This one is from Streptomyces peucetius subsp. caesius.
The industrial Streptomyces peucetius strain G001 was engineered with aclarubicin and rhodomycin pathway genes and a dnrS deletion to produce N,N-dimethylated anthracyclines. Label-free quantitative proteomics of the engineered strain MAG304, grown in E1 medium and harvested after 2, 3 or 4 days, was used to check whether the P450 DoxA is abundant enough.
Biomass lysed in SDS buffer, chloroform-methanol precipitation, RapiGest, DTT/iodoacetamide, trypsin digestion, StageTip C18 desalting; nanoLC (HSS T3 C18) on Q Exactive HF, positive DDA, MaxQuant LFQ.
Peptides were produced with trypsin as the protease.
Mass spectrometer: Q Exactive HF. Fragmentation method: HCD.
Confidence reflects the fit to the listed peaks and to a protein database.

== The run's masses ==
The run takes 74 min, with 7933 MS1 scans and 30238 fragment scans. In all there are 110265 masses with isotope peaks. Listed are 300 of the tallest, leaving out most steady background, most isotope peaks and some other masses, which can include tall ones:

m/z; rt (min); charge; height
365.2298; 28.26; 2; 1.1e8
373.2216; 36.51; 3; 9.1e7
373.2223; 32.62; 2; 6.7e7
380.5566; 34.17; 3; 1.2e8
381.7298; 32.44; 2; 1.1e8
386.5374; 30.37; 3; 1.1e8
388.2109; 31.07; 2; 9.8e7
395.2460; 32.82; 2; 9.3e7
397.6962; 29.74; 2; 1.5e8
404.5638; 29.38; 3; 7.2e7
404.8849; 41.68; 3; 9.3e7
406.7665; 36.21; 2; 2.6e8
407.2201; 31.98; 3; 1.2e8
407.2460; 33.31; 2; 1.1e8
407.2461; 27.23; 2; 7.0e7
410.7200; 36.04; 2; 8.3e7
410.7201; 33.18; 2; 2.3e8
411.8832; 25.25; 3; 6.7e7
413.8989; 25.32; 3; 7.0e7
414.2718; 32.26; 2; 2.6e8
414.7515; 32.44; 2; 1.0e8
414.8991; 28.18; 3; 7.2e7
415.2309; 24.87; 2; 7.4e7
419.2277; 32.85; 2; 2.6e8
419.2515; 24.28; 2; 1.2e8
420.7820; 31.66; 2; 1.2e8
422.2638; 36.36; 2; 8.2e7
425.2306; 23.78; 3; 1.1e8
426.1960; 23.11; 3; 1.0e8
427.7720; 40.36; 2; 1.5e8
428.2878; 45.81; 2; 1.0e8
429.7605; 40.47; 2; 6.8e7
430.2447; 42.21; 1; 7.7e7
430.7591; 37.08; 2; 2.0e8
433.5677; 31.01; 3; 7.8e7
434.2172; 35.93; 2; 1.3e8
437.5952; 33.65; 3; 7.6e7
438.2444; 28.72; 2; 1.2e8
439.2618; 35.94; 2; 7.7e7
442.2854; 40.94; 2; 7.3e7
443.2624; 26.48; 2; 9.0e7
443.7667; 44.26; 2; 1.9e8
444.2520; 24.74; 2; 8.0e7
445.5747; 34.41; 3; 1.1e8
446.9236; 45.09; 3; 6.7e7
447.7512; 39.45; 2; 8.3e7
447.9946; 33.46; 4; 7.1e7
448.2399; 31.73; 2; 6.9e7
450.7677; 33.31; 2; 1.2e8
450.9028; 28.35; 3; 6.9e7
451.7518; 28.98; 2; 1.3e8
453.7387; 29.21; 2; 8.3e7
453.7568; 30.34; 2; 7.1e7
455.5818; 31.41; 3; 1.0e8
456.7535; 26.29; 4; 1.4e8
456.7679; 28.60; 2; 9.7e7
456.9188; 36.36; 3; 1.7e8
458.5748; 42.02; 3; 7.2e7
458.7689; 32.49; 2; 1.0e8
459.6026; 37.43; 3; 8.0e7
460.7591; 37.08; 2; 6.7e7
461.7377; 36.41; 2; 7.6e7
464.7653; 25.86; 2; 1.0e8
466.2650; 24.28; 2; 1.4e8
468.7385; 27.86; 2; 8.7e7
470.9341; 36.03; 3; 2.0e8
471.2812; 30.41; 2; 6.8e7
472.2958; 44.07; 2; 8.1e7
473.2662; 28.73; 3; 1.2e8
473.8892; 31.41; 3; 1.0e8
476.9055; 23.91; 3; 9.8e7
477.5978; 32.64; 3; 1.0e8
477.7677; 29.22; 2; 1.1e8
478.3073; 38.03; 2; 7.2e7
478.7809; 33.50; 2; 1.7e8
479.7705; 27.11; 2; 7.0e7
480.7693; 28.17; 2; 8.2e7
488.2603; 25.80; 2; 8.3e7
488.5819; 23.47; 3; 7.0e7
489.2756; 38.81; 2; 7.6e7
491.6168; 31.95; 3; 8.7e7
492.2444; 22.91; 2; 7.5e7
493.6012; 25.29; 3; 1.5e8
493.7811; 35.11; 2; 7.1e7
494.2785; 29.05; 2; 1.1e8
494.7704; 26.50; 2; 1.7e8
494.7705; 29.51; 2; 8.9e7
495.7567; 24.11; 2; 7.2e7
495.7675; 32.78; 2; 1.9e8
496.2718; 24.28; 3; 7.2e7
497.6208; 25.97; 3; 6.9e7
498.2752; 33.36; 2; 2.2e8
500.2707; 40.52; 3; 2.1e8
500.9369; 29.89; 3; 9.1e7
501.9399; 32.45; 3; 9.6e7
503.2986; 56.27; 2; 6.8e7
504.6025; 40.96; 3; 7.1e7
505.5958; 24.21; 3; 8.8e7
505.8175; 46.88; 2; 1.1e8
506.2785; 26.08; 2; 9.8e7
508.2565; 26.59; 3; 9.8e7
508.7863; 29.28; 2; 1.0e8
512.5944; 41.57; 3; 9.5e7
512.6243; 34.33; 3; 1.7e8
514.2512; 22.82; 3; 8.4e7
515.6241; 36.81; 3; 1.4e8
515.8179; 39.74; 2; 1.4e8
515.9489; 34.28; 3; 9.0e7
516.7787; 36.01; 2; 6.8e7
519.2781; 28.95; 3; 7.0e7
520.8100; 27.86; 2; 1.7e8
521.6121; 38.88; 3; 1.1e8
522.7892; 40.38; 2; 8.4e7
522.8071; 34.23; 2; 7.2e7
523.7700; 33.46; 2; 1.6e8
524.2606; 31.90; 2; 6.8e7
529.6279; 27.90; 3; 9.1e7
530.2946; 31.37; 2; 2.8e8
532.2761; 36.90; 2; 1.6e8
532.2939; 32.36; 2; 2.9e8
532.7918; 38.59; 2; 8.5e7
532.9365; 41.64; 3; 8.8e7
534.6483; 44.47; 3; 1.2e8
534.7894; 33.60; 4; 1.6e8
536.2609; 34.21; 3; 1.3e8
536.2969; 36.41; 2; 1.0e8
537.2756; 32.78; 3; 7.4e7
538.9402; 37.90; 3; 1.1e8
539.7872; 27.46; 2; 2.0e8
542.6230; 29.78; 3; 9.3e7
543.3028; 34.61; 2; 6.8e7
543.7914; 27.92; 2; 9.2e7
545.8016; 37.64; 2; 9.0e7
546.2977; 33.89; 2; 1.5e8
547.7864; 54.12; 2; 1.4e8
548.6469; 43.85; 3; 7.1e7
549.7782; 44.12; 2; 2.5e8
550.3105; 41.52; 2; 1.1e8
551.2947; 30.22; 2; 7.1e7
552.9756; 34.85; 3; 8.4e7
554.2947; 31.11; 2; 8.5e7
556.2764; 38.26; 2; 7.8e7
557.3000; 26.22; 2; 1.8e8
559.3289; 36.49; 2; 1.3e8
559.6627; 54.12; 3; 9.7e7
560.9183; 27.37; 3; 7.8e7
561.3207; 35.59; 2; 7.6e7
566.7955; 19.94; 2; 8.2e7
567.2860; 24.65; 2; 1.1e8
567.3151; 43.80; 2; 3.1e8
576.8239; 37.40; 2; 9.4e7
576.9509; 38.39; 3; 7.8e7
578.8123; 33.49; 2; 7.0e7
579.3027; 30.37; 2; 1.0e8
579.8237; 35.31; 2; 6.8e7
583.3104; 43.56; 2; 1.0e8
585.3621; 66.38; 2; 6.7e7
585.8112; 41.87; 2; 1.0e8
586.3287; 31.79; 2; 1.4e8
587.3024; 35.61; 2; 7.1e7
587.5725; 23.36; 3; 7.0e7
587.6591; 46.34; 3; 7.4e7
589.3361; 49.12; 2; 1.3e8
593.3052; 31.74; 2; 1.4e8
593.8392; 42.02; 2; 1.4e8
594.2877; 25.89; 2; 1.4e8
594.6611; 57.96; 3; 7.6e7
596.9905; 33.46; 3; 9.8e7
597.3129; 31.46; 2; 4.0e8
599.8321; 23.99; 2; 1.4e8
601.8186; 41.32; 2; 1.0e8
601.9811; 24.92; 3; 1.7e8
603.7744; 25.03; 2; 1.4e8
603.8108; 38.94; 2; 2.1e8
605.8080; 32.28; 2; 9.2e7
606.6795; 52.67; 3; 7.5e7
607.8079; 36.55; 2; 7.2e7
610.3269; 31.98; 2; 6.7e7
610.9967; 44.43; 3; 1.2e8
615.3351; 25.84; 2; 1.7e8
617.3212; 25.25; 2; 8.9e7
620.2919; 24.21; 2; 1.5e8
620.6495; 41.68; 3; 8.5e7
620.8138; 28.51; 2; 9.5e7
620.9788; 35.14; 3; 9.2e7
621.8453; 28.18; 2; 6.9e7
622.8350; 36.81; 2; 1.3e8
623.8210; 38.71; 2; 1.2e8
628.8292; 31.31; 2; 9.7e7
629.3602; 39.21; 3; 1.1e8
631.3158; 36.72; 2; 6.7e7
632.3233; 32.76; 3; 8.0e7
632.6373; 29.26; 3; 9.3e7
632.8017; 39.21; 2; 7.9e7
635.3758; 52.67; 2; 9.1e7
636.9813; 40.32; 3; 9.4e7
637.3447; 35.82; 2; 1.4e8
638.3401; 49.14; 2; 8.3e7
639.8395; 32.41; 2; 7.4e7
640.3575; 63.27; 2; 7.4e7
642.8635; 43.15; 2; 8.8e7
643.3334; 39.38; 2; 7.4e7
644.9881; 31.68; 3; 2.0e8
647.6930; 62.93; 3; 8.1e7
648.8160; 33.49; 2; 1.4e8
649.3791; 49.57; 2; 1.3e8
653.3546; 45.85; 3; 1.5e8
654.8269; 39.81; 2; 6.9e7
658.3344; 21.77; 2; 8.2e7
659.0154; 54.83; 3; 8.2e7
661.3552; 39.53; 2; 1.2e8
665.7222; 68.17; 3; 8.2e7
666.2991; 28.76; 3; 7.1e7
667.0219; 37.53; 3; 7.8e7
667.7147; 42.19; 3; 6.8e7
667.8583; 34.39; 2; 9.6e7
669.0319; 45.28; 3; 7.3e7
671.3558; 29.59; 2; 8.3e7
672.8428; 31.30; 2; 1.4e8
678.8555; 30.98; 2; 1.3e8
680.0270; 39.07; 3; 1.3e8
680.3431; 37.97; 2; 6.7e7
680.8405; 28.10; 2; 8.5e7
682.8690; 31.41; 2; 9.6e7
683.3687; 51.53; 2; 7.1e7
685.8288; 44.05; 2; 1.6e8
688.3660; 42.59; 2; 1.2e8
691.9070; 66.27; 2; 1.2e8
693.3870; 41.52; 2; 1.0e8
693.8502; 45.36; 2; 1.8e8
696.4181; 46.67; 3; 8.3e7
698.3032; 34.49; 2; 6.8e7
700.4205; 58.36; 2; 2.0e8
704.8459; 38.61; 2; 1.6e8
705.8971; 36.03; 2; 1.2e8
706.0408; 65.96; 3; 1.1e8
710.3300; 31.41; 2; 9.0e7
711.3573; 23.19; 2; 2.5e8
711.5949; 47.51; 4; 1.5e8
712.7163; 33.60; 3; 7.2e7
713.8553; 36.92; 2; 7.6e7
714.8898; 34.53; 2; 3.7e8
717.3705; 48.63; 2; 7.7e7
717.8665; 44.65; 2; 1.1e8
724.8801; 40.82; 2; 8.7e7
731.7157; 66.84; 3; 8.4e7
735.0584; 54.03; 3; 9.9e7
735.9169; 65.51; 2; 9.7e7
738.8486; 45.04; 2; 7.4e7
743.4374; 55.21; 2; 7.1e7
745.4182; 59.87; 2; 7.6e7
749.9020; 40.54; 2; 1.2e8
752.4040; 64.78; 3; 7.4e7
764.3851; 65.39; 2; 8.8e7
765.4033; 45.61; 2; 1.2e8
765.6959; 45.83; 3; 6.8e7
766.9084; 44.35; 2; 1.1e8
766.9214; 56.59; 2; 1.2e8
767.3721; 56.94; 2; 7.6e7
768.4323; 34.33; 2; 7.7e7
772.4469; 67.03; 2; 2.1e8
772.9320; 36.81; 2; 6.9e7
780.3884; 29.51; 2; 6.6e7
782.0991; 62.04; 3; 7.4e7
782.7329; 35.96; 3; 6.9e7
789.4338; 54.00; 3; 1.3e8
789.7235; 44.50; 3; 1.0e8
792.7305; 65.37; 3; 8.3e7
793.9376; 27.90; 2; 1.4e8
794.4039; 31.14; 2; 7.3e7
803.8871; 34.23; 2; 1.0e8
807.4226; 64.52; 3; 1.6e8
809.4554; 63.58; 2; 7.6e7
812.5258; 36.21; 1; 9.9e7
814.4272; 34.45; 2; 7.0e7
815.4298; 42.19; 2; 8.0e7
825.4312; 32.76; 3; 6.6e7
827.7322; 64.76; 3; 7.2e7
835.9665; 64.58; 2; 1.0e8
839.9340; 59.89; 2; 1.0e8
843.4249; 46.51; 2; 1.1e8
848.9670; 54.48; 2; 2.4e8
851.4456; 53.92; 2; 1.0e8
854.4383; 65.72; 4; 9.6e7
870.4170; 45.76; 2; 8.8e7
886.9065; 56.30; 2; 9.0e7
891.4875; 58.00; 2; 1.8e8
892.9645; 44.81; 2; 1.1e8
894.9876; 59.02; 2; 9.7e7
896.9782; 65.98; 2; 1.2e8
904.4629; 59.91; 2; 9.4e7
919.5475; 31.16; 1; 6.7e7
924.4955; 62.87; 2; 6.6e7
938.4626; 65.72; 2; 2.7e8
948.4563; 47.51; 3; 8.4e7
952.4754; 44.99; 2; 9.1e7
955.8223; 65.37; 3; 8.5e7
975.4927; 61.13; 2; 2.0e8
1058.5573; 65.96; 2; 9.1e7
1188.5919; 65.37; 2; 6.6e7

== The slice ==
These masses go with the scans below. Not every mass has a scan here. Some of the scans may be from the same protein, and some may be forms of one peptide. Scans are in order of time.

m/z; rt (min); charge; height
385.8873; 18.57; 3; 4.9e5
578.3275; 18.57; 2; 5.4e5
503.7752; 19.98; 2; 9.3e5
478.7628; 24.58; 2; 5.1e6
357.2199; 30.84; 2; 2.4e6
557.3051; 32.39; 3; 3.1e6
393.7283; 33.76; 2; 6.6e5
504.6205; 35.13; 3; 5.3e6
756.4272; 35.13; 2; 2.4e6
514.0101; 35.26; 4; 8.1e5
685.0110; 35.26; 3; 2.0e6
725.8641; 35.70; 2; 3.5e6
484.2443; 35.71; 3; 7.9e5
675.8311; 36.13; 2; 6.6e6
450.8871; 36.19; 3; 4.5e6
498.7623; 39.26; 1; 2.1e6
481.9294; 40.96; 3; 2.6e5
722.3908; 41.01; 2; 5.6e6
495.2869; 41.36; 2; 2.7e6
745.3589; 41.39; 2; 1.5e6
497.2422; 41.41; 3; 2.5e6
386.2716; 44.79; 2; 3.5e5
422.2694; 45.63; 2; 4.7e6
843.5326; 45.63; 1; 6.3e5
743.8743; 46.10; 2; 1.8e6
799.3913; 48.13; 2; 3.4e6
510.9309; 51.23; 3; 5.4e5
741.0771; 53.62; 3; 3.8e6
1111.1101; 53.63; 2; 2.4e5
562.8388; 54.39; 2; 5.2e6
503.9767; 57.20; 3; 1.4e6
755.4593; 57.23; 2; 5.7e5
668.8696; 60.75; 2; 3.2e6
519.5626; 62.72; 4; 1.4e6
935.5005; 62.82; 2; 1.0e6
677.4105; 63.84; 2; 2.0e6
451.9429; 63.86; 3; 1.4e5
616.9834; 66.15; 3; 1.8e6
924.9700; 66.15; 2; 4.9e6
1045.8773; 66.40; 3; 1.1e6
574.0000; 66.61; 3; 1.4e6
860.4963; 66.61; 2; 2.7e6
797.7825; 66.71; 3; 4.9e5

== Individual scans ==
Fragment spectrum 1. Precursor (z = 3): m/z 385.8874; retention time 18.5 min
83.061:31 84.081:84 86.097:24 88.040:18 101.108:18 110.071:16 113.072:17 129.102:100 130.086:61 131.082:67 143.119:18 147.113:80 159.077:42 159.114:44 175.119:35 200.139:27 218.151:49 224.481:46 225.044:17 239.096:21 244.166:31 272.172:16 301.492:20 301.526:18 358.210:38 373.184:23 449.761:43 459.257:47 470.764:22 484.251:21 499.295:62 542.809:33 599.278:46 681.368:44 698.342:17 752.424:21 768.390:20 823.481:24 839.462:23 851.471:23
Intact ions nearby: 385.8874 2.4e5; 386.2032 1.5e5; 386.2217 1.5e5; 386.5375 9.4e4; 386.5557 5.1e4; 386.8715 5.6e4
First choice: ASVARPEQVAK
Match confidence: 99%
Interpreted peaks: 84.081: imm. K-NH3, 101.108: imm. K, 129.102: y1-H2O, 130.086: y1-NH3, 131.082: a2, 147.113: y1, 159.077: b2, 159.114: y3 2+, 200.139: y2-H2O, 218.151: y2, 449.761: y8 2+, 499.295: y9 2+, 542.809: y10 2+
Probable co-eluting peptide: DTRPEVTGGPK [z=3] - 244.166: y2, 358.210: y4, 373.184: b3, 459.257: y5, 599.278: b5

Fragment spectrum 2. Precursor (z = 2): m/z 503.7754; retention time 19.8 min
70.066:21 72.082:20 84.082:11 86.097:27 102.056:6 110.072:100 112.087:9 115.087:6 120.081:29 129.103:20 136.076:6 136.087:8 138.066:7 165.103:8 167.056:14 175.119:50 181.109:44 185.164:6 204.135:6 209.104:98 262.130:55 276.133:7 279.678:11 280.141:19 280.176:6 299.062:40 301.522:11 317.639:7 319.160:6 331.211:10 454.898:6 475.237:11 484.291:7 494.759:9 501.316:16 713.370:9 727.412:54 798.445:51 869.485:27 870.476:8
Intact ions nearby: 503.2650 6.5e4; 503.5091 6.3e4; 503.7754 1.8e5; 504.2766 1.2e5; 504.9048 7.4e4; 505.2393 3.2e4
First choice: HAAPEGVAVR
Match confidence: 99%
Interpreted peaks: 70.066: imm. P, 72.082: imm. V, 102.056: imm. E, 110.072: imm. H, 112.087: imm. R-NH3, 175.119: y1, 181.109: a2, 209.104: b2, 262.130: b3-H2O, 280.141: b3, 484.291: y5-NH3, 501.316: y5, 727.412: y7, 798.445: y8, 869.485: y9

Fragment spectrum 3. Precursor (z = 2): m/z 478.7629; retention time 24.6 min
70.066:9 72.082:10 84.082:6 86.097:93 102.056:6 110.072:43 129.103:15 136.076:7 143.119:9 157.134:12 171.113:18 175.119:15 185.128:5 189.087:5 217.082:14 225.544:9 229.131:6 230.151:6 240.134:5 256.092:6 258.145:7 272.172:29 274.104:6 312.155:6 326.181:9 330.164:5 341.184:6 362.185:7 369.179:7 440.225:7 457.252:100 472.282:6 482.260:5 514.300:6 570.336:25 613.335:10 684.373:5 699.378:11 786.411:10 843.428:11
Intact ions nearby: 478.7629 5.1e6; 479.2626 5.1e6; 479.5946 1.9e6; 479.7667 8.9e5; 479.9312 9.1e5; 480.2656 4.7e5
First choice: LGSELPQGR
Match confidence: 99%
Interpreted peaks: 70.066: imm. P, 86.097: imm. L/I, 102.056: imm. E, 143.119: a2, 171.113: b2, 175.119: y1, 189.087: internal-SE-CO, 217.082: internal-SE, 229.131: y4 2+, 230.151: a3, 240.134: b3-H2O, 256.092: internal-GSE-H2O, 258.145: b3, 274.104: internal-GSE, 312.155: internal-SEL-H2O, 330.164: internal-SEL, 341.184: y6-H2O 2+, 369.179: b4-H2O, 440.225: y4-NH3, 457.252: y4, 482.260: b5-H2O, 570.336: y5, 699.378: y6, 786.411: y7, 843.428: y8

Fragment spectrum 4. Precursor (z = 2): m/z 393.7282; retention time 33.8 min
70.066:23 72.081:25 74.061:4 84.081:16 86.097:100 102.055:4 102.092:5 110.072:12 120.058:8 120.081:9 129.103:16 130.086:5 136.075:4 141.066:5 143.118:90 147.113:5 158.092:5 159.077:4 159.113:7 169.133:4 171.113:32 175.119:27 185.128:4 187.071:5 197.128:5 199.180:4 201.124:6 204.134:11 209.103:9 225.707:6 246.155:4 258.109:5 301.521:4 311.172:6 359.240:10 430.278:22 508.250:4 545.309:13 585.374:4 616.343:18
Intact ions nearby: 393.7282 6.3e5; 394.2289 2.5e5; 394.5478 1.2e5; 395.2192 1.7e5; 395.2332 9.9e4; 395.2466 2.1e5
First choice: GLADALAR
Match confidence: 95%
From: Cobyric acid synthase (cobQ, A0ABY6I3W3)
Interpreted peaks: 86.097: imm. L/I, 143.118: a2, 158.092: y1-NH3, 159.077: internal-AD-CO, 171.113: b2, 175.119: y1, 185.128: internal-LA, 187.071: internal-AD, 246.155: y2, 258.109: internal-ADA, 359.240: y3, 430.278: y4, 545.309: y5, 616.343: y6

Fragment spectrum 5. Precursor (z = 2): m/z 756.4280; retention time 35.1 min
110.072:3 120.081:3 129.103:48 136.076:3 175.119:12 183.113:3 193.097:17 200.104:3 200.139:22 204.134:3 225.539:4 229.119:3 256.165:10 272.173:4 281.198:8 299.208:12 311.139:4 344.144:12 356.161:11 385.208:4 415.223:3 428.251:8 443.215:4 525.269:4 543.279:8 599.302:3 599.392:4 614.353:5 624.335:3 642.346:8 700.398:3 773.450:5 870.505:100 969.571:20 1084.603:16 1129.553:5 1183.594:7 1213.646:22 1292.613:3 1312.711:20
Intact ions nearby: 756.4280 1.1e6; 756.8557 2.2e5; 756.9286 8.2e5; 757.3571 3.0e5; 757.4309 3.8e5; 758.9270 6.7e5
First choice: AKVEDVPSSPTLIR
Match confidence: 99%
From: Two-component system response regulator AfsQ1 (afsQ1, A0ABY6IHY3)
Interpreted peaks: 175.119: y1, 183.113: b2-NH3, 200.139: b2, 229.119: internal-VE, 281.198: b3-H2O, 299.208: b3, 344.144: internal-VED, 428.251: b4, 443.215: internal-VEDV, 525.269: b5-H2O, 543.279: b5, 599.392: y5, 614.353: a6, 624.335: b6-H2O, 642.346: b6, 773.450: y7, 870.505: y8, 969.571: y9, 1084.603: y10, 1213.646: y11, 1312.711: y12

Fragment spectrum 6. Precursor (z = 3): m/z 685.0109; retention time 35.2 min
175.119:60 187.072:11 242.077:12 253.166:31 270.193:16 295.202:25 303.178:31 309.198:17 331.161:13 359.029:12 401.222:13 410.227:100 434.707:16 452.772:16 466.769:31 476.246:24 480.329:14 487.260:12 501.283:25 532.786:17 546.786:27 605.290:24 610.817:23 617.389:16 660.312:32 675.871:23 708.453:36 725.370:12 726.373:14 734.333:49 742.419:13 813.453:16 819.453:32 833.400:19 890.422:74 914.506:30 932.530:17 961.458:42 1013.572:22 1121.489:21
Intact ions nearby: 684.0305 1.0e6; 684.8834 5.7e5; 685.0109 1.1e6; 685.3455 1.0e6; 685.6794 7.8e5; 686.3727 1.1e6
First choice: LRPLHSDLC(+57.02)AGVEEATER
Match confidence: 99%
Interpreted peaks: 175.119: y1, 253.166: b2-NH3, 270.193: b2, 309.198: b5 2+, 401.222: b7-H2O 2+, 410.227: b7 2+, 466.769: b8 2+, 476.246: y4, 480.329: b4, 546.786: b9 2+, 605.290: y5, 610.817: b11 2+, 617.389: b5, 734.333: y6, 819.453: b7, 833.400: y7, 890.422: y8, 932.530: b8, 961.458: y9, 1121.489: y10

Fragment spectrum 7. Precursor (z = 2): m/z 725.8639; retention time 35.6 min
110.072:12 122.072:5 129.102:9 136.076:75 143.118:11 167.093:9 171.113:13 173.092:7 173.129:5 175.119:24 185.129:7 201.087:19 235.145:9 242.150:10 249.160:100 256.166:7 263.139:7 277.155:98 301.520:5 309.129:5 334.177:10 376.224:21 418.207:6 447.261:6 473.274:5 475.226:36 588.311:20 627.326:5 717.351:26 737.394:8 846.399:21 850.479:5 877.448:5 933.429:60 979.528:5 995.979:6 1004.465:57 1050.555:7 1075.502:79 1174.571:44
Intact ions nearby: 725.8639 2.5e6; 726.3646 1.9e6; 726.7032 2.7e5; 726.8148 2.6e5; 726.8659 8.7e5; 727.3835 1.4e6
First choice: LYVAASEEIGGGER
Match confidence: 99%
From: ABC transporter substrate-binding protein (OGH68_05380, A0ABY6I5C6)
Interpreted peaks: 136.076: imm. Y, 143.118: internal-VA-CO, 171.113: internal-VA, 175.119: y1, 235.145: internal-YV-CO, 242.150: internal-VAA, 249.160: a2, 263.139: internal-YV, 277.155: b2, 334.177: internal-YVA, 376.224: b3, 418.207: y4, 447.261: b4, 475.226: y5, 588.311: y6, 717.351: y7, 846.399: y8, 933.429: y9, 1004.465: y10, 1075.502: y11, 1174.571: y12

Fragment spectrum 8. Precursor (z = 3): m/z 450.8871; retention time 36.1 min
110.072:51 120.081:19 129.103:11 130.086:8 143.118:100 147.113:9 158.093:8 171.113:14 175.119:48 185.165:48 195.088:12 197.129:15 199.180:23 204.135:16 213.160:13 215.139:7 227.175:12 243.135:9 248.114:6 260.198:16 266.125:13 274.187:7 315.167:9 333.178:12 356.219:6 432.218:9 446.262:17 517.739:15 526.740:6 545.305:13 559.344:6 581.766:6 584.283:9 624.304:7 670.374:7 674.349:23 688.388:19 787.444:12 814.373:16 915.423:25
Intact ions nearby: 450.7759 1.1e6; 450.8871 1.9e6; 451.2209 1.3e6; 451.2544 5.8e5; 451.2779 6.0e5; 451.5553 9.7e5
First choice: GIAGHTTEFFDR
Match confidence: 99%
From: ABC transporter substrate-binding protein (OGH68_05380, A0ABY6I5C6)
Interpreted peaks: 110.072: imm. H, 120.081: imm. F, 143.118: a2, 158.093: y1-NH3, 171.113: b2, 175.119: y1, 195.088: internal-GH, 266.125: internal-AGH, 517.739: y8-H2O 2+, 526.740: y8 2+, 581.766: y10-H2O 2+, 584.283: y4, 814.373: y6, 915.423: y7

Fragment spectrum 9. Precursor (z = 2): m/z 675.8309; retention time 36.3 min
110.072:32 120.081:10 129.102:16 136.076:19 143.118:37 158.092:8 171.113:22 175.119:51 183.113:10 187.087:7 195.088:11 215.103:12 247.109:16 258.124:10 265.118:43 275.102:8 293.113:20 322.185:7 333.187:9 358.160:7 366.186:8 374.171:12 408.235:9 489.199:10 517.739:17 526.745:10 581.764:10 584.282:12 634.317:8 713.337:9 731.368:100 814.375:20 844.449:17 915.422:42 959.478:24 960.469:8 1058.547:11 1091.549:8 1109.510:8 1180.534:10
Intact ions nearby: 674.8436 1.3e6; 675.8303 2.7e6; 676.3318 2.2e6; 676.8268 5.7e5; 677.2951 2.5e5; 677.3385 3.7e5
Same neutral mass as scan 8, at another charge and at about the same time. Shared peaks include scan 8's b2, y1, y4, y6, y7 and y8 2+.
First choice: GIAGHTTEFFDR
Match confidence: 90%
From: ABC transporter substrate-binding protein (OGH68_05380, A0ABY6I5C6)
Interpreted peaks: 110.072: imm. H, 120.081: imm. F, 143.118: a2, 158.092: y1-NH3, 171.113: b2, 175.119: y1, 195.088: internal-GH, 517.739: y8-H2O 2+, 526.745: y8 2+, 581.764: y10-H2O 2+, 584.282: y4, 814.375: y6, 915.422: y7, 1109.510: y9, 1180.534: y10
Probable co-eluting peptide: EYVDLPATETGR [z=2] - 293.113: b2, 333.187: y3, 634.317: y6, 731.368: y7, 844.449: y8, 959.478: y9, 1058.547: y10

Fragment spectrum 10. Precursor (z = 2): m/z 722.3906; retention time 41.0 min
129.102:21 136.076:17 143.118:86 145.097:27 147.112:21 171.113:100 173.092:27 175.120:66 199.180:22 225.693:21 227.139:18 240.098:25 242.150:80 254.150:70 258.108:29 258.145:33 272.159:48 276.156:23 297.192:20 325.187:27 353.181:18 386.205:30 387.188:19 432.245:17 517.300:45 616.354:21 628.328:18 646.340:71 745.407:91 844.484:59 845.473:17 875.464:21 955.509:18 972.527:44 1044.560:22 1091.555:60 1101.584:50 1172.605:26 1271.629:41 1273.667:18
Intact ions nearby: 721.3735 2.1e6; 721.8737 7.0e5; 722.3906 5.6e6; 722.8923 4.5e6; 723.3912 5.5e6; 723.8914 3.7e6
First choice: GLTAEQVVELQEK
Match confidence: 99%
From: ABC transporter substrate-binding protein (OGH68_05380, A0ABY6I5C6)
Interpreted peaks: 129.102: y1-H2O, 143.118: a2, 145.097: internal-TA-CO, 147.112: y1, 171.113: b2, 173.092: internal-TA, 240.098: internal-EQ-H2O, 242.150: internal-LQ, 254.150: b3-H2O, 258.108: internal-EQ, 258.145: y2-H2O, 272.159: b3, 276.156: y2, 325.187: b4-H2O, 386.205: y3-H2O, 387.188: y3-NH3, 517.300: y4, 628.328: y5-H2O, 646.340: y5, 745.407: y6, 844.484: y7, 955.509: y8-NH3, 972.527: y8, 1101.584: y9, 1172.605: y10, 1273.667: y11

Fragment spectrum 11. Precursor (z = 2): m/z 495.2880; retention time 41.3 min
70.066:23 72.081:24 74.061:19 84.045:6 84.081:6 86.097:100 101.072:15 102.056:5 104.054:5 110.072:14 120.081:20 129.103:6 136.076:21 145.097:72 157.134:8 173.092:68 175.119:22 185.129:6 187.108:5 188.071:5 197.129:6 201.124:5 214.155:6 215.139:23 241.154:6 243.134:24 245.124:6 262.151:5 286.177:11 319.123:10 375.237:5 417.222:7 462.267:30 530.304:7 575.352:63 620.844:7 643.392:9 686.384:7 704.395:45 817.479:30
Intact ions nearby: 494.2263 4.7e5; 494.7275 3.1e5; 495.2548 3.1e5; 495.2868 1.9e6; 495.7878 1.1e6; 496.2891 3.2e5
First choice: TALELSLSR
Match confidence: 99%
From: Two-component system response regulator AfsQ1 (afsQ1, A0ABY6IHY3)
Interpreted peaks: 74.061: a1, 84.045: imm. E-H2O, 86.097: imm. L/I, 102.056: imm. E, 145.097: a2, 157.134: internal-AL-CO, 173.092: b2, 175.119: y1, 185.129: internal-AL, 201.124: internal-LS, 215.139: internal-LE-CO, 243.134: internal-LE, 245.124: y2-NH3, 262.151: y2, 286.177: b3, 375.237: y3, 462.267: y4, 575.352: y5, 686.384: y6-H2O, 704.395: y6, 817.479: y7

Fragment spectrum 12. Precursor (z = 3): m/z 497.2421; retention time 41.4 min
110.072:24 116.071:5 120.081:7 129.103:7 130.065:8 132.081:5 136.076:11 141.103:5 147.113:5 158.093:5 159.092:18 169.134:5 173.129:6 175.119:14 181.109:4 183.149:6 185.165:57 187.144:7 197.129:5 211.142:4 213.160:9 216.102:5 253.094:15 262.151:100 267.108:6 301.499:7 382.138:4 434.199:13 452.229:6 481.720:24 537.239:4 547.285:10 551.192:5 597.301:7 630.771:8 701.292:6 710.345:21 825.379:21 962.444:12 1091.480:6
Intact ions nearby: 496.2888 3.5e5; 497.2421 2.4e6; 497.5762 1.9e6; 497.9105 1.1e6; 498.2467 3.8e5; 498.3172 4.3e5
First choice: LVWEHDYLGDSR
Match confidence: 99%
From: Two-component system response regulator AfsQ1 (afsQ1, A0ABY6IHY3)
Interpreted peaks: 110.072: imm. H, 136.076: imm. Y, 158.093: y1-NH3, 159.092: imm. W, 175.119: y1, 185.165: a2, 213.160: b2, 253.094: internal-HD, 262.151: y2, 267.108: internal-EH, 382.138: internal-EHD, 434.199: y4, 481.720: y8 2+, 537.239: y9-H2O 2+, 547.285: y5, 630.771: y10-NH3 2+, 710.345: y6, 825.379: y7, 962.444: y8, 1091.480: y9

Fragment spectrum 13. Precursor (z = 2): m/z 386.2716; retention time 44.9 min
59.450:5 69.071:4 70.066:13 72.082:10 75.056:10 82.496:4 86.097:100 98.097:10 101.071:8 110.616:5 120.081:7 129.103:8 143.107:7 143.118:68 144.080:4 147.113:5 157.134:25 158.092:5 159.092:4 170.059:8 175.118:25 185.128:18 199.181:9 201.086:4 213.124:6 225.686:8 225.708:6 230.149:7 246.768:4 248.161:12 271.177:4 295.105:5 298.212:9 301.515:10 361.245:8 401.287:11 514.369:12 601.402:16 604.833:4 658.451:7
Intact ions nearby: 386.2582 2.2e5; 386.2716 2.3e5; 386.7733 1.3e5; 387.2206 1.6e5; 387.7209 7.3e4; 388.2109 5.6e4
First choice: IALLLTK
Match confidence: 99%
From: Lipoprotein LpqB (lpqB, A0ABY6I5Z9)
Interpreted peaks: 86.097: imm. L/I, 129.103: y1-H2O, 147.113: y1, 157.134: a2, 185.128: b2, 230.149: y2-H2O, 248.161: y2, 298.212: b3, 361.245: y3, 658.451: y6

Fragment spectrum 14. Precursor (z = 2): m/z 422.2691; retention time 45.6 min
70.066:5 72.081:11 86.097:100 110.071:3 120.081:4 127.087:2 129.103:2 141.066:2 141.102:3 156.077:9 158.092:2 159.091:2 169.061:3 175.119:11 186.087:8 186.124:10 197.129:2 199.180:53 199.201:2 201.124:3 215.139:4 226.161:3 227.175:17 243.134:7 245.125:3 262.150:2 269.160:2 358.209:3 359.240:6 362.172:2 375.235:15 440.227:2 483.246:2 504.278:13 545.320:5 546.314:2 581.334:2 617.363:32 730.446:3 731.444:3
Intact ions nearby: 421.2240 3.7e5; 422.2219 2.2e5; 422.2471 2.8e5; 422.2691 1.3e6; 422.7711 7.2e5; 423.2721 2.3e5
First choice: LLLELSR
Match confidence: 99%
From: Two-component system response regulator AfsQ1 (afsQ1, A0ABY6IHY3)
Interpreted peaks: 86.097: imm. L/I, 158.092: y1-NH3, 175.119: y1, 199.180: a2, 201.124: internal-LS, 215.139: internal-LE-CO, 227.175: b2, 243.134: internal-LE, 245.125: y2-NH3, 262.150: y2, 358.209: y3-NH3, 375.235: y3, 504.278: y4, 617.363: y5, 730.446: y6

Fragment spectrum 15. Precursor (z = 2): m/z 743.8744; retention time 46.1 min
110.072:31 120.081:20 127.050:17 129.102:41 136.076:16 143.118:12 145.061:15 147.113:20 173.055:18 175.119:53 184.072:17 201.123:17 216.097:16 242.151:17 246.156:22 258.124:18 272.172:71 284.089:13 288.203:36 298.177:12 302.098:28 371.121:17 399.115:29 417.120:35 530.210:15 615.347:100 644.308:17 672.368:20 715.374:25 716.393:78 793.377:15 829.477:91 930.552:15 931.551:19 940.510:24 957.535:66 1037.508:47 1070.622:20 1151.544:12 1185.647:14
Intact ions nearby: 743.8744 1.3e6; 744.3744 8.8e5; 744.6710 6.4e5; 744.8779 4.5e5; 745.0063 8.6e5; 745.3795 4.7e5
First choice: N(+0.98)GEDLQLTPTELR
Match confidence: 98%
From: Two-component system response regulator AfsQ1 (afsQ1, A0ABY6IHY3)
Interpreted peaks: 145.061: a2, 173.055: b2, 175.119: y1, 242.151: internal-LQ, 284.089: b3-H2O, 288.203: y2, 302.098: b3, 399.115: b4-H2O, 417.120: b4, 530.210: b5, 615.347: y5, 716.393: y6, 829.477: y7, 940.510: y8-NH3, 957.535: y8, 1070.622: y9, 1185.647: y10

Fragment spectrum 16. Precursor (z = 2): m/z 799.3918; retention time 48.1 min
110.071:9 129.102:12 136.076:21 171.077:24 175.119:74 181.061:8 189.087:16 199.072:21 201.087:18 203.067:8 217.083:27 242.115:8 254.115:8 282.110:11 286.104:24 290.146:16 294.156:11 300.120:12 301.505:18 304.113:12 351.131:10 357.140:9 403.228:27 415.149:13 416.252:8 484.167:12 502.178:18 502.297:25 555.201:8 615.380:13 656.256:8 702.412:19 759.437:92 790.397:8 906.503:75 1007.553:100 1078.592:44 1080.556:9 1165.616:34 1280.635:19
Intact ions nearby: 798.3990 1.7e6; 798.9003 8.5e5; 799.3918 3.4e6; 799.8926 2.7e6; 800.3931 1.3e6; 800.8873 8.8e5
First choice: ESTDSATFGSLVIDR
Match confidence: 99%
From: Two-component system response regulator AfsQ1 (afsQ1, A0ABY6IHY3)
Interpreted peaks: 175.119: y1, 189.087: a2, 199.072: b2-H2O, 203.067: internal-DS, 217.083: b2, 286.104: internal-STD-H2O, 290.146: y2, 300.120: b3-H2O, 304.113: internal-STD, 403.228: y3, 415.149: b4-H2O, 502.178: b5-H2O, 502.297: y4, 615.380: y5, 702.412: y6, 759.437: y7, 906.503: y8, 1007.553: y9, 1078.592: y10, 1165.616: y11, 1280.635: y12

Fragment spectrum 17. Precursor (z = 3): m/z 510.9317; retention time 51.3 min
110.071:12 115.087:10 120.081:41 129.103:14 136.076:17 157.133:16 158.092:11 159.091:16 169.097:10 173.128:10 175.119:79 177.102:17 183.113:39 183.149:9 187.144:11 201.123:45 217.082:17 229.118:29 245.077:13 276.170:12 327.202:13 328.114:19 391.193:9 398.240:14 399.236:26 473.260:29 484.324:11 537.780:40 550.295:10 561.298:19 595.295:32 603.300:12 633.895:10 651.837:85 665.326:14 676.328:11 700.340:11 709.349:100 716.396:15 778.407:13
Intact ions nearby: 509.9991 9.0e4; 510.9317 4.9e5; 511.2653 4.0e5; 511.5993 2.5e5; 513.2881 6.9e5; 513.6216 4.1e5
First choice: LDLDELRDAVTDR
Match confidence: 99%
Interpreted peaks: 158.092: y1-NH3, 175.119: y1, 201.123: a2, 217.082: internal-TD, 229.118: b2, 245.077: internal-DE, 391.193: y3, 399.236: internal-ELR, 473.260: y8 2+, 537.780: y9 2+, 561.298: y5, 595.295: y10 2+, 651.837: y11 2+, 676.328: y6, 700.340: y12-H2O 2+, 709.349: y12 2+

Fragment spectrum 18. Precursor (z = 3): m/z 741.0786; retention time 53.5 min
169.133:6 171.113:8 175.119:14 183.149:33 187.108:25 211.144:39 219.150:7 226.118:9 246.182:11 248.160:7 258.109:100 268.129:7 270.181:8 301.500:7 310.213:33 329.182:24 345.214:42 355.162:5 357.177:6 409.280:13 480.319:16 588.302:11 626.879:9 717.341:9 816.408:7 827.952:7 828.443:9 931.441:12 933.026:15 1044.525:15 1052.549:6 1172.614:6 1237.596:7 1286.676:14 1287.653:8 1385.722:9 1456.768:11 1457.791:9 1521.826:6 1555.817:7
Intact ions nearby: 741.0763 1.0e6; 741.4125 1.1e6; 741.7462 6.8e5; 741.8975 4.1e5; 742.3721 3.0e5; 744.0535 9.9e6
First choice: AADVPIVVAVNKIDVEGADPTK
Match confidence: 99%
Interpreted peaks: 171.113: internal-VA, 183.149: internal-PI-CO, 211.144: internal-PI, 248.160: y2, 258.109: b3, 270.181: internal-VVA, 310.213: internal-VPI, 329.182: a4, 345.214: y3, 357.177: b4, 409.280: internal-VPIV, 480.319: internal-PIVVA, 588.302: y6, 717.341: y7, 816.408: y8, 827.952: y16 2+, 931.441: y9, 933.026: y18 2+, 1044.525: y10, 1172.614: y11, 1286.676: y12, 1385.722: y13, 1456.768: y14, 1555.817: y15

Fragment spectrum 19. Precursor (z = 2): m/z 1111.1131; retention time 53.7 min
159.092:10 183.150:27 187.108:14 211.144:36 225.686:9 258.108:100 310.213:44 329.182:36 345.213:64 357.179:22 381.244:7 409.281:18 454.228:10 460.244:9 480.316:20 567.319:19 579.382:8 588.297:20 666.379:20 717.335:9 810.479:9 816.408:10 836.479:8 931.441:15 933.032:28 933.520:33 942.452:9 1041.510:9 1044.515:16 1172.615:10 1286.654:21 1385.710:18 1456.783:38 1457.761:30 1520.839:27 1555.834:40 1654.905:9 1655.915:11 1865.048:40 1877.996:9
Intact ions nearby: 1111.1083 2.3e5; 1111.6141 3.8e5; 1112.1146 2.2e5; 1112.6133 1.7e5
The same neutral mass as scan 18, in a different charge state and at about the same time. The peaks in common include that scan's y9, y10, y11, y12, y13, y14, y15 and y18 2+.
First choice: AADVPIVVAVNKIDVEGADPTK
Match confidence: 99%
Interpreted peaks: 183.150: internal-PI-CO, 211.144: internal-PI, 258.108: b3, 310.213: internal-VPI, 329.182: a4, 345.213: y3, 357.179: b4, 409.281: internal-VPIV, 454.228: b5, 460.244: y4, 480.316: internal-PIVVA, 567.319: b6, 579.382: internal-PIVVAV, 588.297: y6, 666.379: b7, 717.335: y7, 816.408: y8, 836.479: b9, 931.441: y9, 933.032: y18 2+, 1044.515: y10, 1172.615: y11, 1286.654: y12, 1385.710: y13, 1456.783: y14, 1555.834: y15, 1654.905: y16, 1655.915: y16 13C, 1865.048: y18

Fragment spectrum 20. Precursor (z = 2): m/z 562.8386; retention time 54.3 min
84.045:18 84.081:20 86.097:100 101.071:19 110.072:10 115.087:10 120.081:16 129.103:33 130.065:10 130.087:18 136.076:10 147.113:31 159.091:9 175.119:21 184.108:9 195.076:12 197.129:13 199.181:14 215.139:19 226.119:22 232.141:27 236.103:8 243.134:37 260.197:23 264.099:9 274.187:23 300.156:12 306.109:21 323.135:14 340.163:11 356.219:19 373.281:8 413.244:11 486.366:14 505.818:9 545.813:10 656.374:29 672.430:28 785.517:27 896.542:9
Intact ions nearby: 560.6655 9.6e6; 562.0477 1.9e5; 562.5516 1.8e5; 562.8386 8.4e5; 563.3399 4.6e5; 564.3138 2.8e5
First choice: NPQIADLLLK
Match confidence: 99%
From: Lipid II isoglutaminyl synthase (glutamine-hydrolyzing) subunit GatD (gatD, A0ABY6I1R1)
Interpreted peaks: 84.045: imm. Q-NH3, 84.081: imm. K-NH3, 86.097: imm. L/I, 101.071: imm. Q, 129.103: y1-H2O, 130.087: y1-NH3, 147.113: y1, 184.108: a2, 195.076: b2-NH3, 226.119: internal-PQ, 260.197: y2, 300.156: internal-IAD, 323.135: b3-NH3, 340.163: b3, 373.281: y3, 486.366: y4, 505.818: y9 2+, 672.430: y6, 785.517: y7, 896.542: y8-NH3

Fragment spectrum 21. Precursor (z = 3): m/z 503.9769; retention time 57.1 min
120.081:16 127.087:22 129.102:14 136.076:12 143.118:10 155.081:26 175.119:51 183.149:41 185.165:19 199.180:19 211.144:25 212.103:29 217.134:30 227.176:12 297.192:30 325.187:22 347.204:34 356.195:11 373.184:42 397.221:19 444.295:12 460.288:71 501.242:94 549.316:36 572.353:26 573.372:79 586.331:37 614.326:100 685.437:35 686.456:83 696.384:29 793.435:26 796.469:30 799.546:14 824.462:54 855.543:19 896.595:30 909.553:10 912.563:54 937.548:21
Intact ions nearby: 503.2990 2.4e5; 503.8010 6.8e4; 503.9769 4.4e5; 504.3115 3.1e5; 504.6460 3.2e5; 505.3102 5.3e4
First choice: RTDQLPIILLTAR
Match confidence: 99%
From: Two-component system response regulator AfsQ1 (afsQ1, A0ABY6IHY3)
Interpreted peaks: 175.119: y1, 183.149: internal-LP-CO, 199.180: internal-II-CO, 211.144: internal-LP, 227.176: internal-II, 347.204: y3, 356.195: b6 2+, 373.184: b3, 460.288: y4, 501.242: b4, 573.372: y5, 586.331: a5, 614.326: b5, 686.456: y6, 796.469: a7, 799.546: y7, 824.462: b7, 896.595: y8, 909.553: a8, 937.548: b8

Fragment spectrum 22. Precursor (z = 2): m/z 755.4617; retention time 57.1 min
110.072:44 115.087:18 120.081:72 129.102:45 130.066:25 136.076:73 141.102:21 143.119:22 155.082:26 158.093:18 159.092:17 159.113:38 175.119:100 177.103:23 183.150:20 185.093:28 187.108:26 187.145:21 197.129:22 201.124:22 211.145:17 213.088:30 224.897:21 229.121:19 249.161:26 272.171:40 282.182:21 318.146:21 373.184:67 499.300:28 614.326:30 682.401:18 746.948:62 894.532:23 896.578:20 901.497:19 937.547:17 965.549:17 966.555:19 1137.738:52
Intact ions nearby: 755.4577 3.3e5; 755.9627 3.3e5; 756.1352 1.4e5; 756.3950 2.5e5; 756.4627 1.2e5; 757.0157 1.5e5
Same neutral mass as scan 21, at another charge and at about the same time. The peaks in common include scan 21's b3, b5, b8 and y1.
First choice: RTDQLPIILLTAR
Match confidence: 90%
From: Two-component system response regulator AfsQ1 (afsQ1, A0ABY6IHY3)
Interpreted peaks: 158.093: y1-NH3, 175.119: y1, 373.184: b3, 614.326: b5, 746.948: prec-NH3 2+, 937.547: b8, 1137.738: y10

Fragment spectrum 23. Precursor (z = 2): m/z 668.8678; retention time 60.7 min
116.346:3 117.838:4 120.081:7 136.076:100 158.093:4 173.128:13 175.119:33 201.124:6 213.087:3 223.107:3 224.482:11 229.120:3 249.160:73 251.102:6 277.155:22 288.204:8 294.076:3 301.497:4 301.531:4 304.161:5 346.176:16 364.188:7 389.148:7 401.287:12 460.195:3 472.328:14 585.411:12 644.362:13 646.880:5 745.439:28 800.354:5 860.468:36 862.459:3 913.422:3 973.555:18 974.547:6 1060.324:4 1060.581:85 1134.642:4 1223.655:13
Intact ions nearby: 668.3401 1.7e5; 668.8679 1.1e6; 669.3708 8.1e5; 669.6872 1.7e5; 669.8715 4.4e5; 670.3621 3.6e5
First choice: IYSLDC(+57.02)LALIR
Match confidence: 99%
Interpreted peaks: 136.076: imm. Y, 158.093: y1-NH3, 173.128: internal-SL-CO, 175.119: y1, 201.124: internal-SL, 223.107: internal-YS-CO, 229.120: internal-LD, 249.160: a2, 251.102: internal-YS, 277.155: b2, 288.204: y2, 346.176: b3-H2O, 364.188: b3, 389.148: internal-LDC(+57.02), 401.287: y3, 472.328: y4, 585.411: y5, 745.439: y6, 860.468: y7, 973.555: y8, 1060.581: y9, 1223.655: y10

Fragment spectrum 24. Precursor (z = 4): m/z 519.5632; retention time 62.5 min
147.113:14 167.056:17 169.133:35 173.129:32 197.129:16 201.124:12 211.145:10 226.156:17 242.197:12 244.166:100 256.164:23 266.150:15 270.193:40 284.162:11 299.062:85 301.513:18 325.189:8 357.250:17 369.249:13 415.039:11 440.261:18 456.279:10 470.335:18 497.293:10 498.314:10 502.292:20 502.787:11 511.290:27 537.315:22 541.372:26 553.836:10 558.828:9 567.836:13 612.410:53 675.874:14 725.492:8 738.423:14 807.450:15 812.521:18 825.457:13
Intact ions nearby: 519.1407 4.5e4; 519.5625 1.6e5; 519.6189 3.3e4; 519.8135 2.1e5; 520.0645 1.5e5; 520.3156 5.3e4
First choice: RIPGGKEPVSIESLAALLPK
Match confidence: 99%
Interpreted peaks: 147.113: y1, 169.133: internal-PV-CO, 173.129: internal-SI-CO, 197.129: internal-PV, 201.124: internal-SI, 211.145: internal-IP, 226.156: y2-H2O, 242.197: a2, 244.166: y2, 256.164: internal-LAA, 266.150: internal-PVS-H2O, 270.193: b2, 284.162: internal-PVS, 325.189: internal-IPGG, 357.250: y3, 369.249: internal-LAAL, 470.335: y4, 502.292: b10-H2O 2+, 502.787: b10-NH3 2+, 511.290: b10 2+, 541.372: y5, 558.828: b11-H2O 2+, 567.836: b11 2+, 612.410: y6, 675.874: b13 2+, 725.492: y7, 738.423: b7, 812.521: y8

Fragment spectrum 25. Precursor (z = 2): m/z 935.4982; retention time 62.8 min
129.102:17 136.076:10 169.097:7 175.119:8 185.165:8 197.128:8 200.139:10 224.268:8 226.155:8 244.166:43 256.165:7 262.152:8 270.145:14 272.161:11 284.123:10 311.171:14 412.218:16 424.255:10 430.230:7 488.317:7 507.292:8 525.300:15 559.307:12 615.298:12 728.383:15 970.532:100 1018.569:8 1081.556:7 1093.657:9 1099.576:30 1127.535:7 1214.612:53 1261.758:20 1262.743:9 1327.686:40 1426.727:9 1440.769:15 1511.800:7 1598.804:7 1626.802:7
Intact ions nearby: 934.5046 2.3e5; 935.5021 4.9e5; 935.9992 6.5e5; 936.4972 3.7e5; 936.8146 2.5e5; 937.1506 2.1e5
First choice: TSVAALLDEPGGAAELLSR
Match confidence: 99%
Interpreted peaks: 175.119: y1, 256.165: internal-AAL, 262.152: y2, 270.145: b3-H2O, 284.123: internal-EPG, 412.218: b5-H2O, 430.230: b5, 488.317: y4, 525.300: b6-H2O, 970.532: y10, 1081.556: y11-H2O, 1099.576: y11, 1214.612: y12, 1327.686: y13, 1440.769: y14, 1511.800: y15

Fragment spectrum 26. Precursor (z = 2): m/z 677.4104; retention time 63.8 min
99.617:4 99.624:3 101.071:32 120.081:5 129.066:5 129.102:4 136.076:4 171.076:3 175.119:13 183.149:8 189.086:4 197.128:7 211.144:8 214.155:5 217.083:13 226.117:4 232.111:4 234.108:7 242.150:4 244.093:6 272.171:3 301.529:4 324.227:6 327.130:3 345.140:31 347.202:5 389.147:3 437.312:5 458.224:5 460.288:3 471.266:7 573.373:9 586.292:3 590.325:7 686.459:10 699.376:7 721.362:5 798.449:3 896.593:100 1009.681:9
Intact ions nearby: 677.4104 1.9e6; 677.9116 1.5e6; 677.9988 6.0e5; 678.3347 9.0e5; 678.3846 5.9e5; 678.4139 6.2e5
Compared with scan 22, this peptide measures about 156.10 Da lighter. Shared peaks include that scan's y1. Shifted by that mass: that scan's b3 to 217.083 (b2 here), b5 to 458.224 (b4 here).
First choice: TDQLPIILLTAR
Match confidence: 99%
From: Two-component system response regulator AfsQ1 (afsQ1, A0ABY6IHY3)
Interpreted peaks: 101.071: imm. Q, 175.119: y1, 183.149: internal-LP-CO, 189.086: a2, 211.144: internal-LP, 214.155: internal-QL-CO, 217.083: b2, 242.150: internal-QL, 244.093: internal-DQ, 324.227: internal-LPI, 327.130: b3-H2O, 345.140: b3, 347.202: y3, 437.312: internal-LPII, 458.224: b4, 460.288: y4, 573.373: y5, 686.459: y6, 896.593: y8, 1009.681: y9
Probable co-eluting peptide: C(+57.02)VEEFEALQQVLDAQPR [z=3] - 272.171: y2, 389.147: b3, 471.266: y4, 586.292: y5, 699.376: y6, 798.449: y7

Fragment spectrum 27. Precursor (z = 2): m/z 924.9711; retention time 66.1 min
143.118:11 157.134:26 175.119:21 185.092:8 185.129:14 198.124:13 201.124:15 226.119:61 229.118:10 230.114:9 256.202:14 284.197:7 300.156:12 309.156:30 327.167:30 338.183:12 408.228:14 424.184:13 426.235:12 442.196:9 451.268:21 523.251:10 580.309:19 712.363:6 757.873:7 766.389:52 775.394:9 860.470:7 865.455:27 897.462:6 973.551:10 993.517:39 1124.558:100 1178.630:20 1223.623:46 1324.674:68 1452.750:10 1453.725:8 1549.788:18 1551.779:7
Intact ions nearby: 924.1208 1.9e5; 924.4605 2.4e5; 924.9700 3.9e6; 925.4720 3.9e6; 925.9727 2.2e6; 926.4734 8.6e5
First choice: ALDPQTVMQVWELYR
Match confidence: 99%
From: ABC transporter substrate-binding protein (OGH68_05380, A0ABY6I5C6)
Interpreted peaks: 157.134: a2, 175.119: y1, 185.129: b2, 198.124: internal-PQ-CO, 201.124: internal-TV, 226.119: internal-PQ, 229.118: internal-LD, 230.114: internal-QT, 300.156: b3, 309.156: internal-PQT-H2O, 327.167: internal-PQT, 338.183: y2, 426.235: internal-PQTV, 442.196: internal-DPQT, 451.268: y3, 580.309: y4, 766.389: y5, 775.394: y12 2+, 865.455: y6, 993.517: y7, 1124.558: y8, 1223.623: y9, 1324.674: y10, 1549.788: y12

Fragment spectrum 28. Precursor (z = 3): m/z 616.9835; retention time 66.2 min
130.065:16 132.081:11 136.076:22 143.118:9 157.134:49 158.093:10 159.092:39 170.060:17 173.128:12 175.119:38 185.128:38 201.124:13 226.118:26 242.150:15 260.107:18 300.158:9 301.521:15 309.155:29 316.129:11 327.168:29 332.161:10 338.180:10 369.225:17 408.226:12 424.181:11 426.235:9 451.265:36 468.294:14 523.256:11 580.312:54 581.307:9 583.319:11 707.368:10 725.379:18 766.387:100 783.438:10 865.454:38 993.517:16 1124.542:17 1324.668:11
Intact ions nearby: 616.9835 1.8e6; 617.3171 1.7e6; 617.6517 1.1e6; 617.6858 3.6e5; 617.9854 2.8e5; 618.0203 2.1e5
Same neutral mass as scan 27, in a different charge state and at about the same time. Shared peaks include scan 27's y2, y3, y4, y5, y6, y7, y8 and y10.
First choice: ALDPQTVMQVWELYR
Match confidence: 99%
From: ABC transporter substrate-binding protein (OGH68_05380, A0ABY6I5C6)
Interpreted peaks: 136.076: imm. Y, 157.134: a2, 158.093: y1-NH3, 159.092: imm. W, 173.128: internal-TV-CO, 175.119: y1, 185.128: b2, 201.124: internal-TV, 226.118: internal-PQ, 260.107: internal-MQ, 300.158: b3, 316.129: internal-WE, 332.161: internal-TVM, 338.180: y2, 426.235: internal-PQTV, 451.265: y3, 580.312: y4, 707.368: b7-H2O, 725.379: b7, 766.387: y5, 865.454: y6, 993.517: y7, 1124.542: y8, 1324.668: y10

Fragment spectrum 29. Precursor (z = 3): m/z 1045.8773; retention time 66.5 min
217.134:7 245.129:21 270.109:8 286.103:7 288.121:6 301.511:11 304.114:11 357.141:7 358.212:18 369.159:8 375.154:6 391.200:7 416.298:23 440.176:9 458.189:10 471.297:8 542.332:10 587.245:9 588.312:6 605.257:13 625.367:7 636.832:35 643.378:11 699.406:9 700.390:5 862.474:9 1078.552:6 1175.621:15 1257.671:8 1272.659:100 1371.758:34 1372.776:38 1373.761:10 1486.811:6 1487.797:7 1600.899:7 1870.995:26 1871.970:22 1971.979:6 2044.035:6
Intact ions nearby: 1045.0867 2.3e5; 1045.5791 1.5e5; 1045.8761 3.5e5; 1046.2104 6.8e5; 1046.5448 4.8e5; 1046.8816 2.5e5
First choice: TSDATFPFILATPAMSIVPPSEYPADKLR
Match confidence: 90%
From: ABC transporter substrate-binding protein (OGH68_05380, A0ABY6I5C6)
Interpreted peaks: 217.134: internal-FP-CO, 245.129: internal-FP, 270.109: internal-DAT-H2O, 286.103: b3-H2O, 288.121: internal-DAT, 304.114: b3, 357.141: b4-H2O, 358.212: internal-PFI, 375.154: b4, 416.298: y3, 458.189: b5-H2O, 471.297: internal-PFIL, 542.332: internal-PFILA, 588.312: y10 2+, 605.257: b6-H2O, 636.832: y11 2+, 643.378: internal-PFILAT, 699.406: y6, 862.474: y7, 1078.552: y9, 1175.621: y10, 1272.659: y11, 1870.995: y17

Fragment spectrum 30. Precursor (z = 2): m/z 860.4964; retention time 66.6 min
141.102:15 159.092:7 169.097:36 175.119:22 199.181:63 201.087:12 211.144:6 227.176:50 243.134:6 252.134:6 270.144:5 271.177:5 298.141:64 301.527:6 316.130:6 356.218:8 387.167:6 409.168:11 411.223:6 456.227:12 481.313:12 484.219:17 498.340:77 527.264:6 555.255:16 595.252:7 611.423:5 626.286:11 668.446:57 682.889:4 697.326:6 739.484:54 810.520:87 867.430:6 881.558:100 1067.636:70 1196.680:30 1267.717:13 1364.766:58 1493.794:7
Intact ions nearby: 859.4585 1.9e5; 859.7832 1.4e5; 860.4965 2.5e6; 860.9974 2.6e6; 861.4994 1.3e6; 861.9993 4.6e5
First choice: LLEPAEWAAAGIPLLR
Match confidence: 99%
From: Uncharacterized protein (OGH68_27765, A0ABY6IG43)
Interpreted peaks: 141.102: internal-PA-CO, 159.092: imm. W, 169.097: internal-PA, 175.119: y1, 199.181: a2, 201.087: internal-AE, 211.144: internal-IP, 227.176: b2, 243.134: internal-LE, 271.177: y2-NH3, 298.141: internal-EPA, 316.130: internal-EW, 356.218: b3, 387.167: internal-AEW, 411.223: internal-LEPA, 481.313: y4-NH3, 484.219: internal-PAEW, 498.340: y4, 555.255: internal-PAEWA, 611.423: y5, 668.446: y6, 682.889: y13 2+, 739.484: y7, 810.520: y8, 881.558: y9, 1067.636: y10, 1196.680: y11, 1267.717: y12, 1364.766: y13

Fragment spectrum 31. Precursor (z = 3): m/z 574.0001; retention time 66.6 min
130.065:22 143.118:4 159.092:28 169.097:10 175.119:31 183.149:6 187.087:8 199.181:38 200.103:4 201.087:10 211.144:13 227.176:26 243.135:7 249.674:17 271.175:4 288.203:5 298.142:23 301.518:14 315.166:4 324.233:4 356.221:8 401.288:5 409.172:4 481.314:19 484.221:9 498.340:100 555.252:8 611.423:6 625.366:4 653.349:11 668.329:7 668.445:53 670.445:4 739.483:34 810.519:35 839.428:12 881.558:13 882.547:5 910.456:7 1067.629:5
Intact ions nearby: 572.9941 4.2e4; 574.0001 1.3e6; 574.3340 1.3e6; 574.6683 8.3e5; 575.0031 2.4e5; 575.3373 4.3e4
Same neutral mass as scan 30, in a different charge state and at about the same time. Recurring here: that scan's y1, y4, y5, y6, y7, y8, y9 and y10.
First choice: LLEPAEWAAAGIPLLR
Match confidence: 99%
From: Uncharacterized protein (OGH68_27765, A0ABY6IG43)
Interpreted peaks: 159.092: imm. W, 169.097: internal-PA, 175.119: y1, 183.149: internal-IP-CO, 199.181: a2, 200.103: internal-AAG, 201.087: internal-AE, 211.144: internal-IP, 227.176: b2, 243.135: internal-LE, 249.674: y4 2+, 271.175: y2-NH3, 288.203: y2, 298.142: internal-EPA, 356.221: b3, 401.288: y3, 481.314: y4-NH3, 484.221: internal-PAEW, 498.340: y4, 555.252: internal-PAEWA, 611.423: y5, 653.349: b6, 668.445: y6, 739.483: y7, 810.519: y8, 839.428: b7, 881.558: y9, 1067.629: y10

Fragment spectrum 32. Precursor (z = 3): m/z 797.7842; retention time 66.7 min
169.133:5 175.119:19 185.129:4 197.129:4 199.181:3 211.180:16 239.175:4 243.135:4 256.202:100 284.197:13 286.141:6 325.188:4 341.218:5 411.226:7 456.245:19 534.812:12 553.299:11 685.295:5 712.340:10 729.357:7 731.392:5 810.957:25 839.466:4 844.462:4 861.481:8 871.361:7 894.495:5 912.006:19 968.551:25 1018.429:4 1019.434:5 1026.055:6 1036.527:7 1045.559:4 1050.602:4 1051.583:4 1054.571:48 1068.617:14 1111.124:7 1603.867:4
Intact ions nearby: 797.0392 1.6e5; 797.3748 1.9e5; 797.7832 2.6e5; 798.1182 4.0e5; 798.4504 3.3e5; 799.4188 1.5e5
First choice: (+57.02)-LIGDLTTPVGALDLLLPGERDR
Match confidence: 70%
Interpreted peaks: 169.133: internal-PV-CO, 175.119: y1, 185.129: internal-AL, 197.129: internal-PV, 256.202: a2, 284.197: b2, 286.141: internal-IGD, 325.188: internal-PVGA, 341.218: b3, 456.245: b4, 534.812: y9 2+, 553.299: internal-PVGALD, 712.340: y6-NH3, 729.357: y6, 810.957: y15 2+, 861.481: y16 2+, 912.006: y17 2+, 968.551: y18 2+, 1026.055: y19 2+, 1045.559: y20-H2O 2+, 1050.602: y9-H2O, 1054.571: y20 2+, 1068.617: y9, 1603.867: y15-NH3

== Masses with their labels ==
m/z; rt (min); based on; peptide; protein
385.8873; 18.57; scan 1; ASVARPEQVAK; -
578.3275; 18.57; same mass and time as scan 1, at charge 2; ASVARPEQVAK; -
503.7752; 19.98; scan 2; HAAPEGVAVR; -
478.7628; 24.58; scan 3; LGSELPQGR; -
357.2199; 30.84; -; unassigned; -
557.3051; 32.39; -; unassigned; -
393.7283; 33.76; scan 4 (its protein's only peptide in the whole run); GLADALAR; cobQ (rests on one peptide)
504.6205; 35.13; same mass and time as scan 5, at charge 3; AKVEDVPSSPTLIR; afsQ1
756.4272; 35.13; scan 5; AKVEDVPSSPTLIR; afsQ1
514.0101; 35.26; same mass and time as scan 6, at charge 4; LRPLHSDLC(+57.02)AGVEEATER; -
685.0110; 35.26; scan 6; LRPLHSDLC(+57.02)AGVEEATER; -
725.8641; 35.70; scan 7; LYVAASEEIGGGER; ABC transporter substrate-binding protein (A0ABY6I5C6)
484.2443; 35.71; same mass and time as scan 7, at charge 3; LYVAASEEIGGGER; ABC transporter substrate-binding protein (A0ABY6I5C6)
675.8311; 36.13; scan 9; GIAGHTTEFFDR; ABC transporter substrate-binding protein (A0ABY6I5C6)
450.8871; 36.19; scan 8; GIAGHTTEFFDR; ABC transporter substrate-binding protein (A0ABY6I5C6)
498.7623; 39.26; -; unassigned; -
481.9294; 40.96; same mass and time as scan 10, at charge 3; GLTAEQVVELQEK; ABC transporter substrate-binding protein (A0ABY6I5C6)
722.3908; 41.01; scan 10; GLTAEQVVELQEK; ABC transporter substrate-binding protein (A0ABY6I5C6)
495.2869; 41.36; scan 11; TALELSLSR; afsQ1
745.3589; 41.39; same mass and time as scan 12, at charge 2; LVWEHDYLGDSR; afsQ1
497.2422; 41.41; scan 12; LVWEHDYLGDSR; afsQ1
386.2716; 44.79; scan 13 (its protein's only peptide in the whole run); IALLLTK; lpqB (rests on one peptide)
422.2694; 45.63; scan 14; LLLELSR; afsQ1
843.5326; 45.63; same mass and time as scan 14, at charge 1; LLLELSR; afsQ1
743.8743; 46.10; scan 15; N(+0.98)GEDLQLTPTELR; afsQ1
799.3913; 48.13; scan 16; ESTDSATFGSLVIDR; afsQ1
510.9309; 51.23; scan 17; LDLDELRDAVTDR; -
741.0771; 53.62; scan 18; AADVPIVVAVNKIDVEGADPTK; -
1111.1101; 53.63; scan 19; AADVPIVVAVNKIDVEGADPTK; -
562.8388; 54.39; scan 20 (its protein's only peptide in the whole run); NPQIADLLLK; gatD (rests on one peptide)
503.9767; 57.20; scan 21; RTDQLPIILLTAR; afsQ1
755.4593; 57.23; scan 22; RTDQLPIILLTAR; afsQ1
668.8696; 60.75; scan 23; IYSLDC(+57.02)LALIR; -
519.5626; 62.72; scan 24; RIPGGKEPVSIESLAALLPK; -
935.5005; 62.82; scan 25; TSVAALLDEPGGAAELLSR; -
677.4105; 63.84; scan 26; TDQLPIILLTAR; afsQ1
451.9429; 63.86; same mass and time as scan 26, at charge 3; TDQLPIILLTAR; afsQ1
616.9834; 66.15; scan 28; ALDPQTVMQVWELYR; ABC transporter substrate-binding protein (A0ABY6I5C6)
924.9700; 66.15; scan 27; ALDPQTVMQVWELYR; ABC transporter substrate-binding protein (A0ABY6I5C6)
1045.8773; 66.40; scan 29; TSDATFPFILATPAMSIVPPSEYPADKLR; ABC transporter substrate-binding protein (A0ABY6I5C6)
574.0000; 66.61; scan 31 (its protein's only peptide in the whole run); LLEPAEWAAAGIPLLR; Uncharacterized protein (A0ABY6IG43) (rests on one peptide)
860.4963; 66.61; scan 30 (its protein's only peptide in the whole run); LLEPAEWAAAGIPLLR; Uncharacterized protein (A0ABY6IG43) (rests on one peptide)
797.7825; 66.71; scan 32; (+57.02)-LIGDLTTPVGALDLLLPGERDR (uncertain); -

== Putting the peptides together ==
- Scans 5, 11, 12, 14, 15, 16, 21, 22 and 26: 8 peptides of Two-component system response regulator AfsQ1 (afsQ1, A0ABY6IHY3). These scans cover residues 15-23, 69-81, 122-136, 144-163, 177-188 and 199-212 of its 225 residues.
- Scans 7, 8, 9, 10, 27, 28 and 29: 5 peptides of ABC transporter substrate-binding protein (OGH68_05380, A0ABY6I5C6). These scans cover residues 155-183, 250-262, 328-339 and 492-520 of its 524 residues.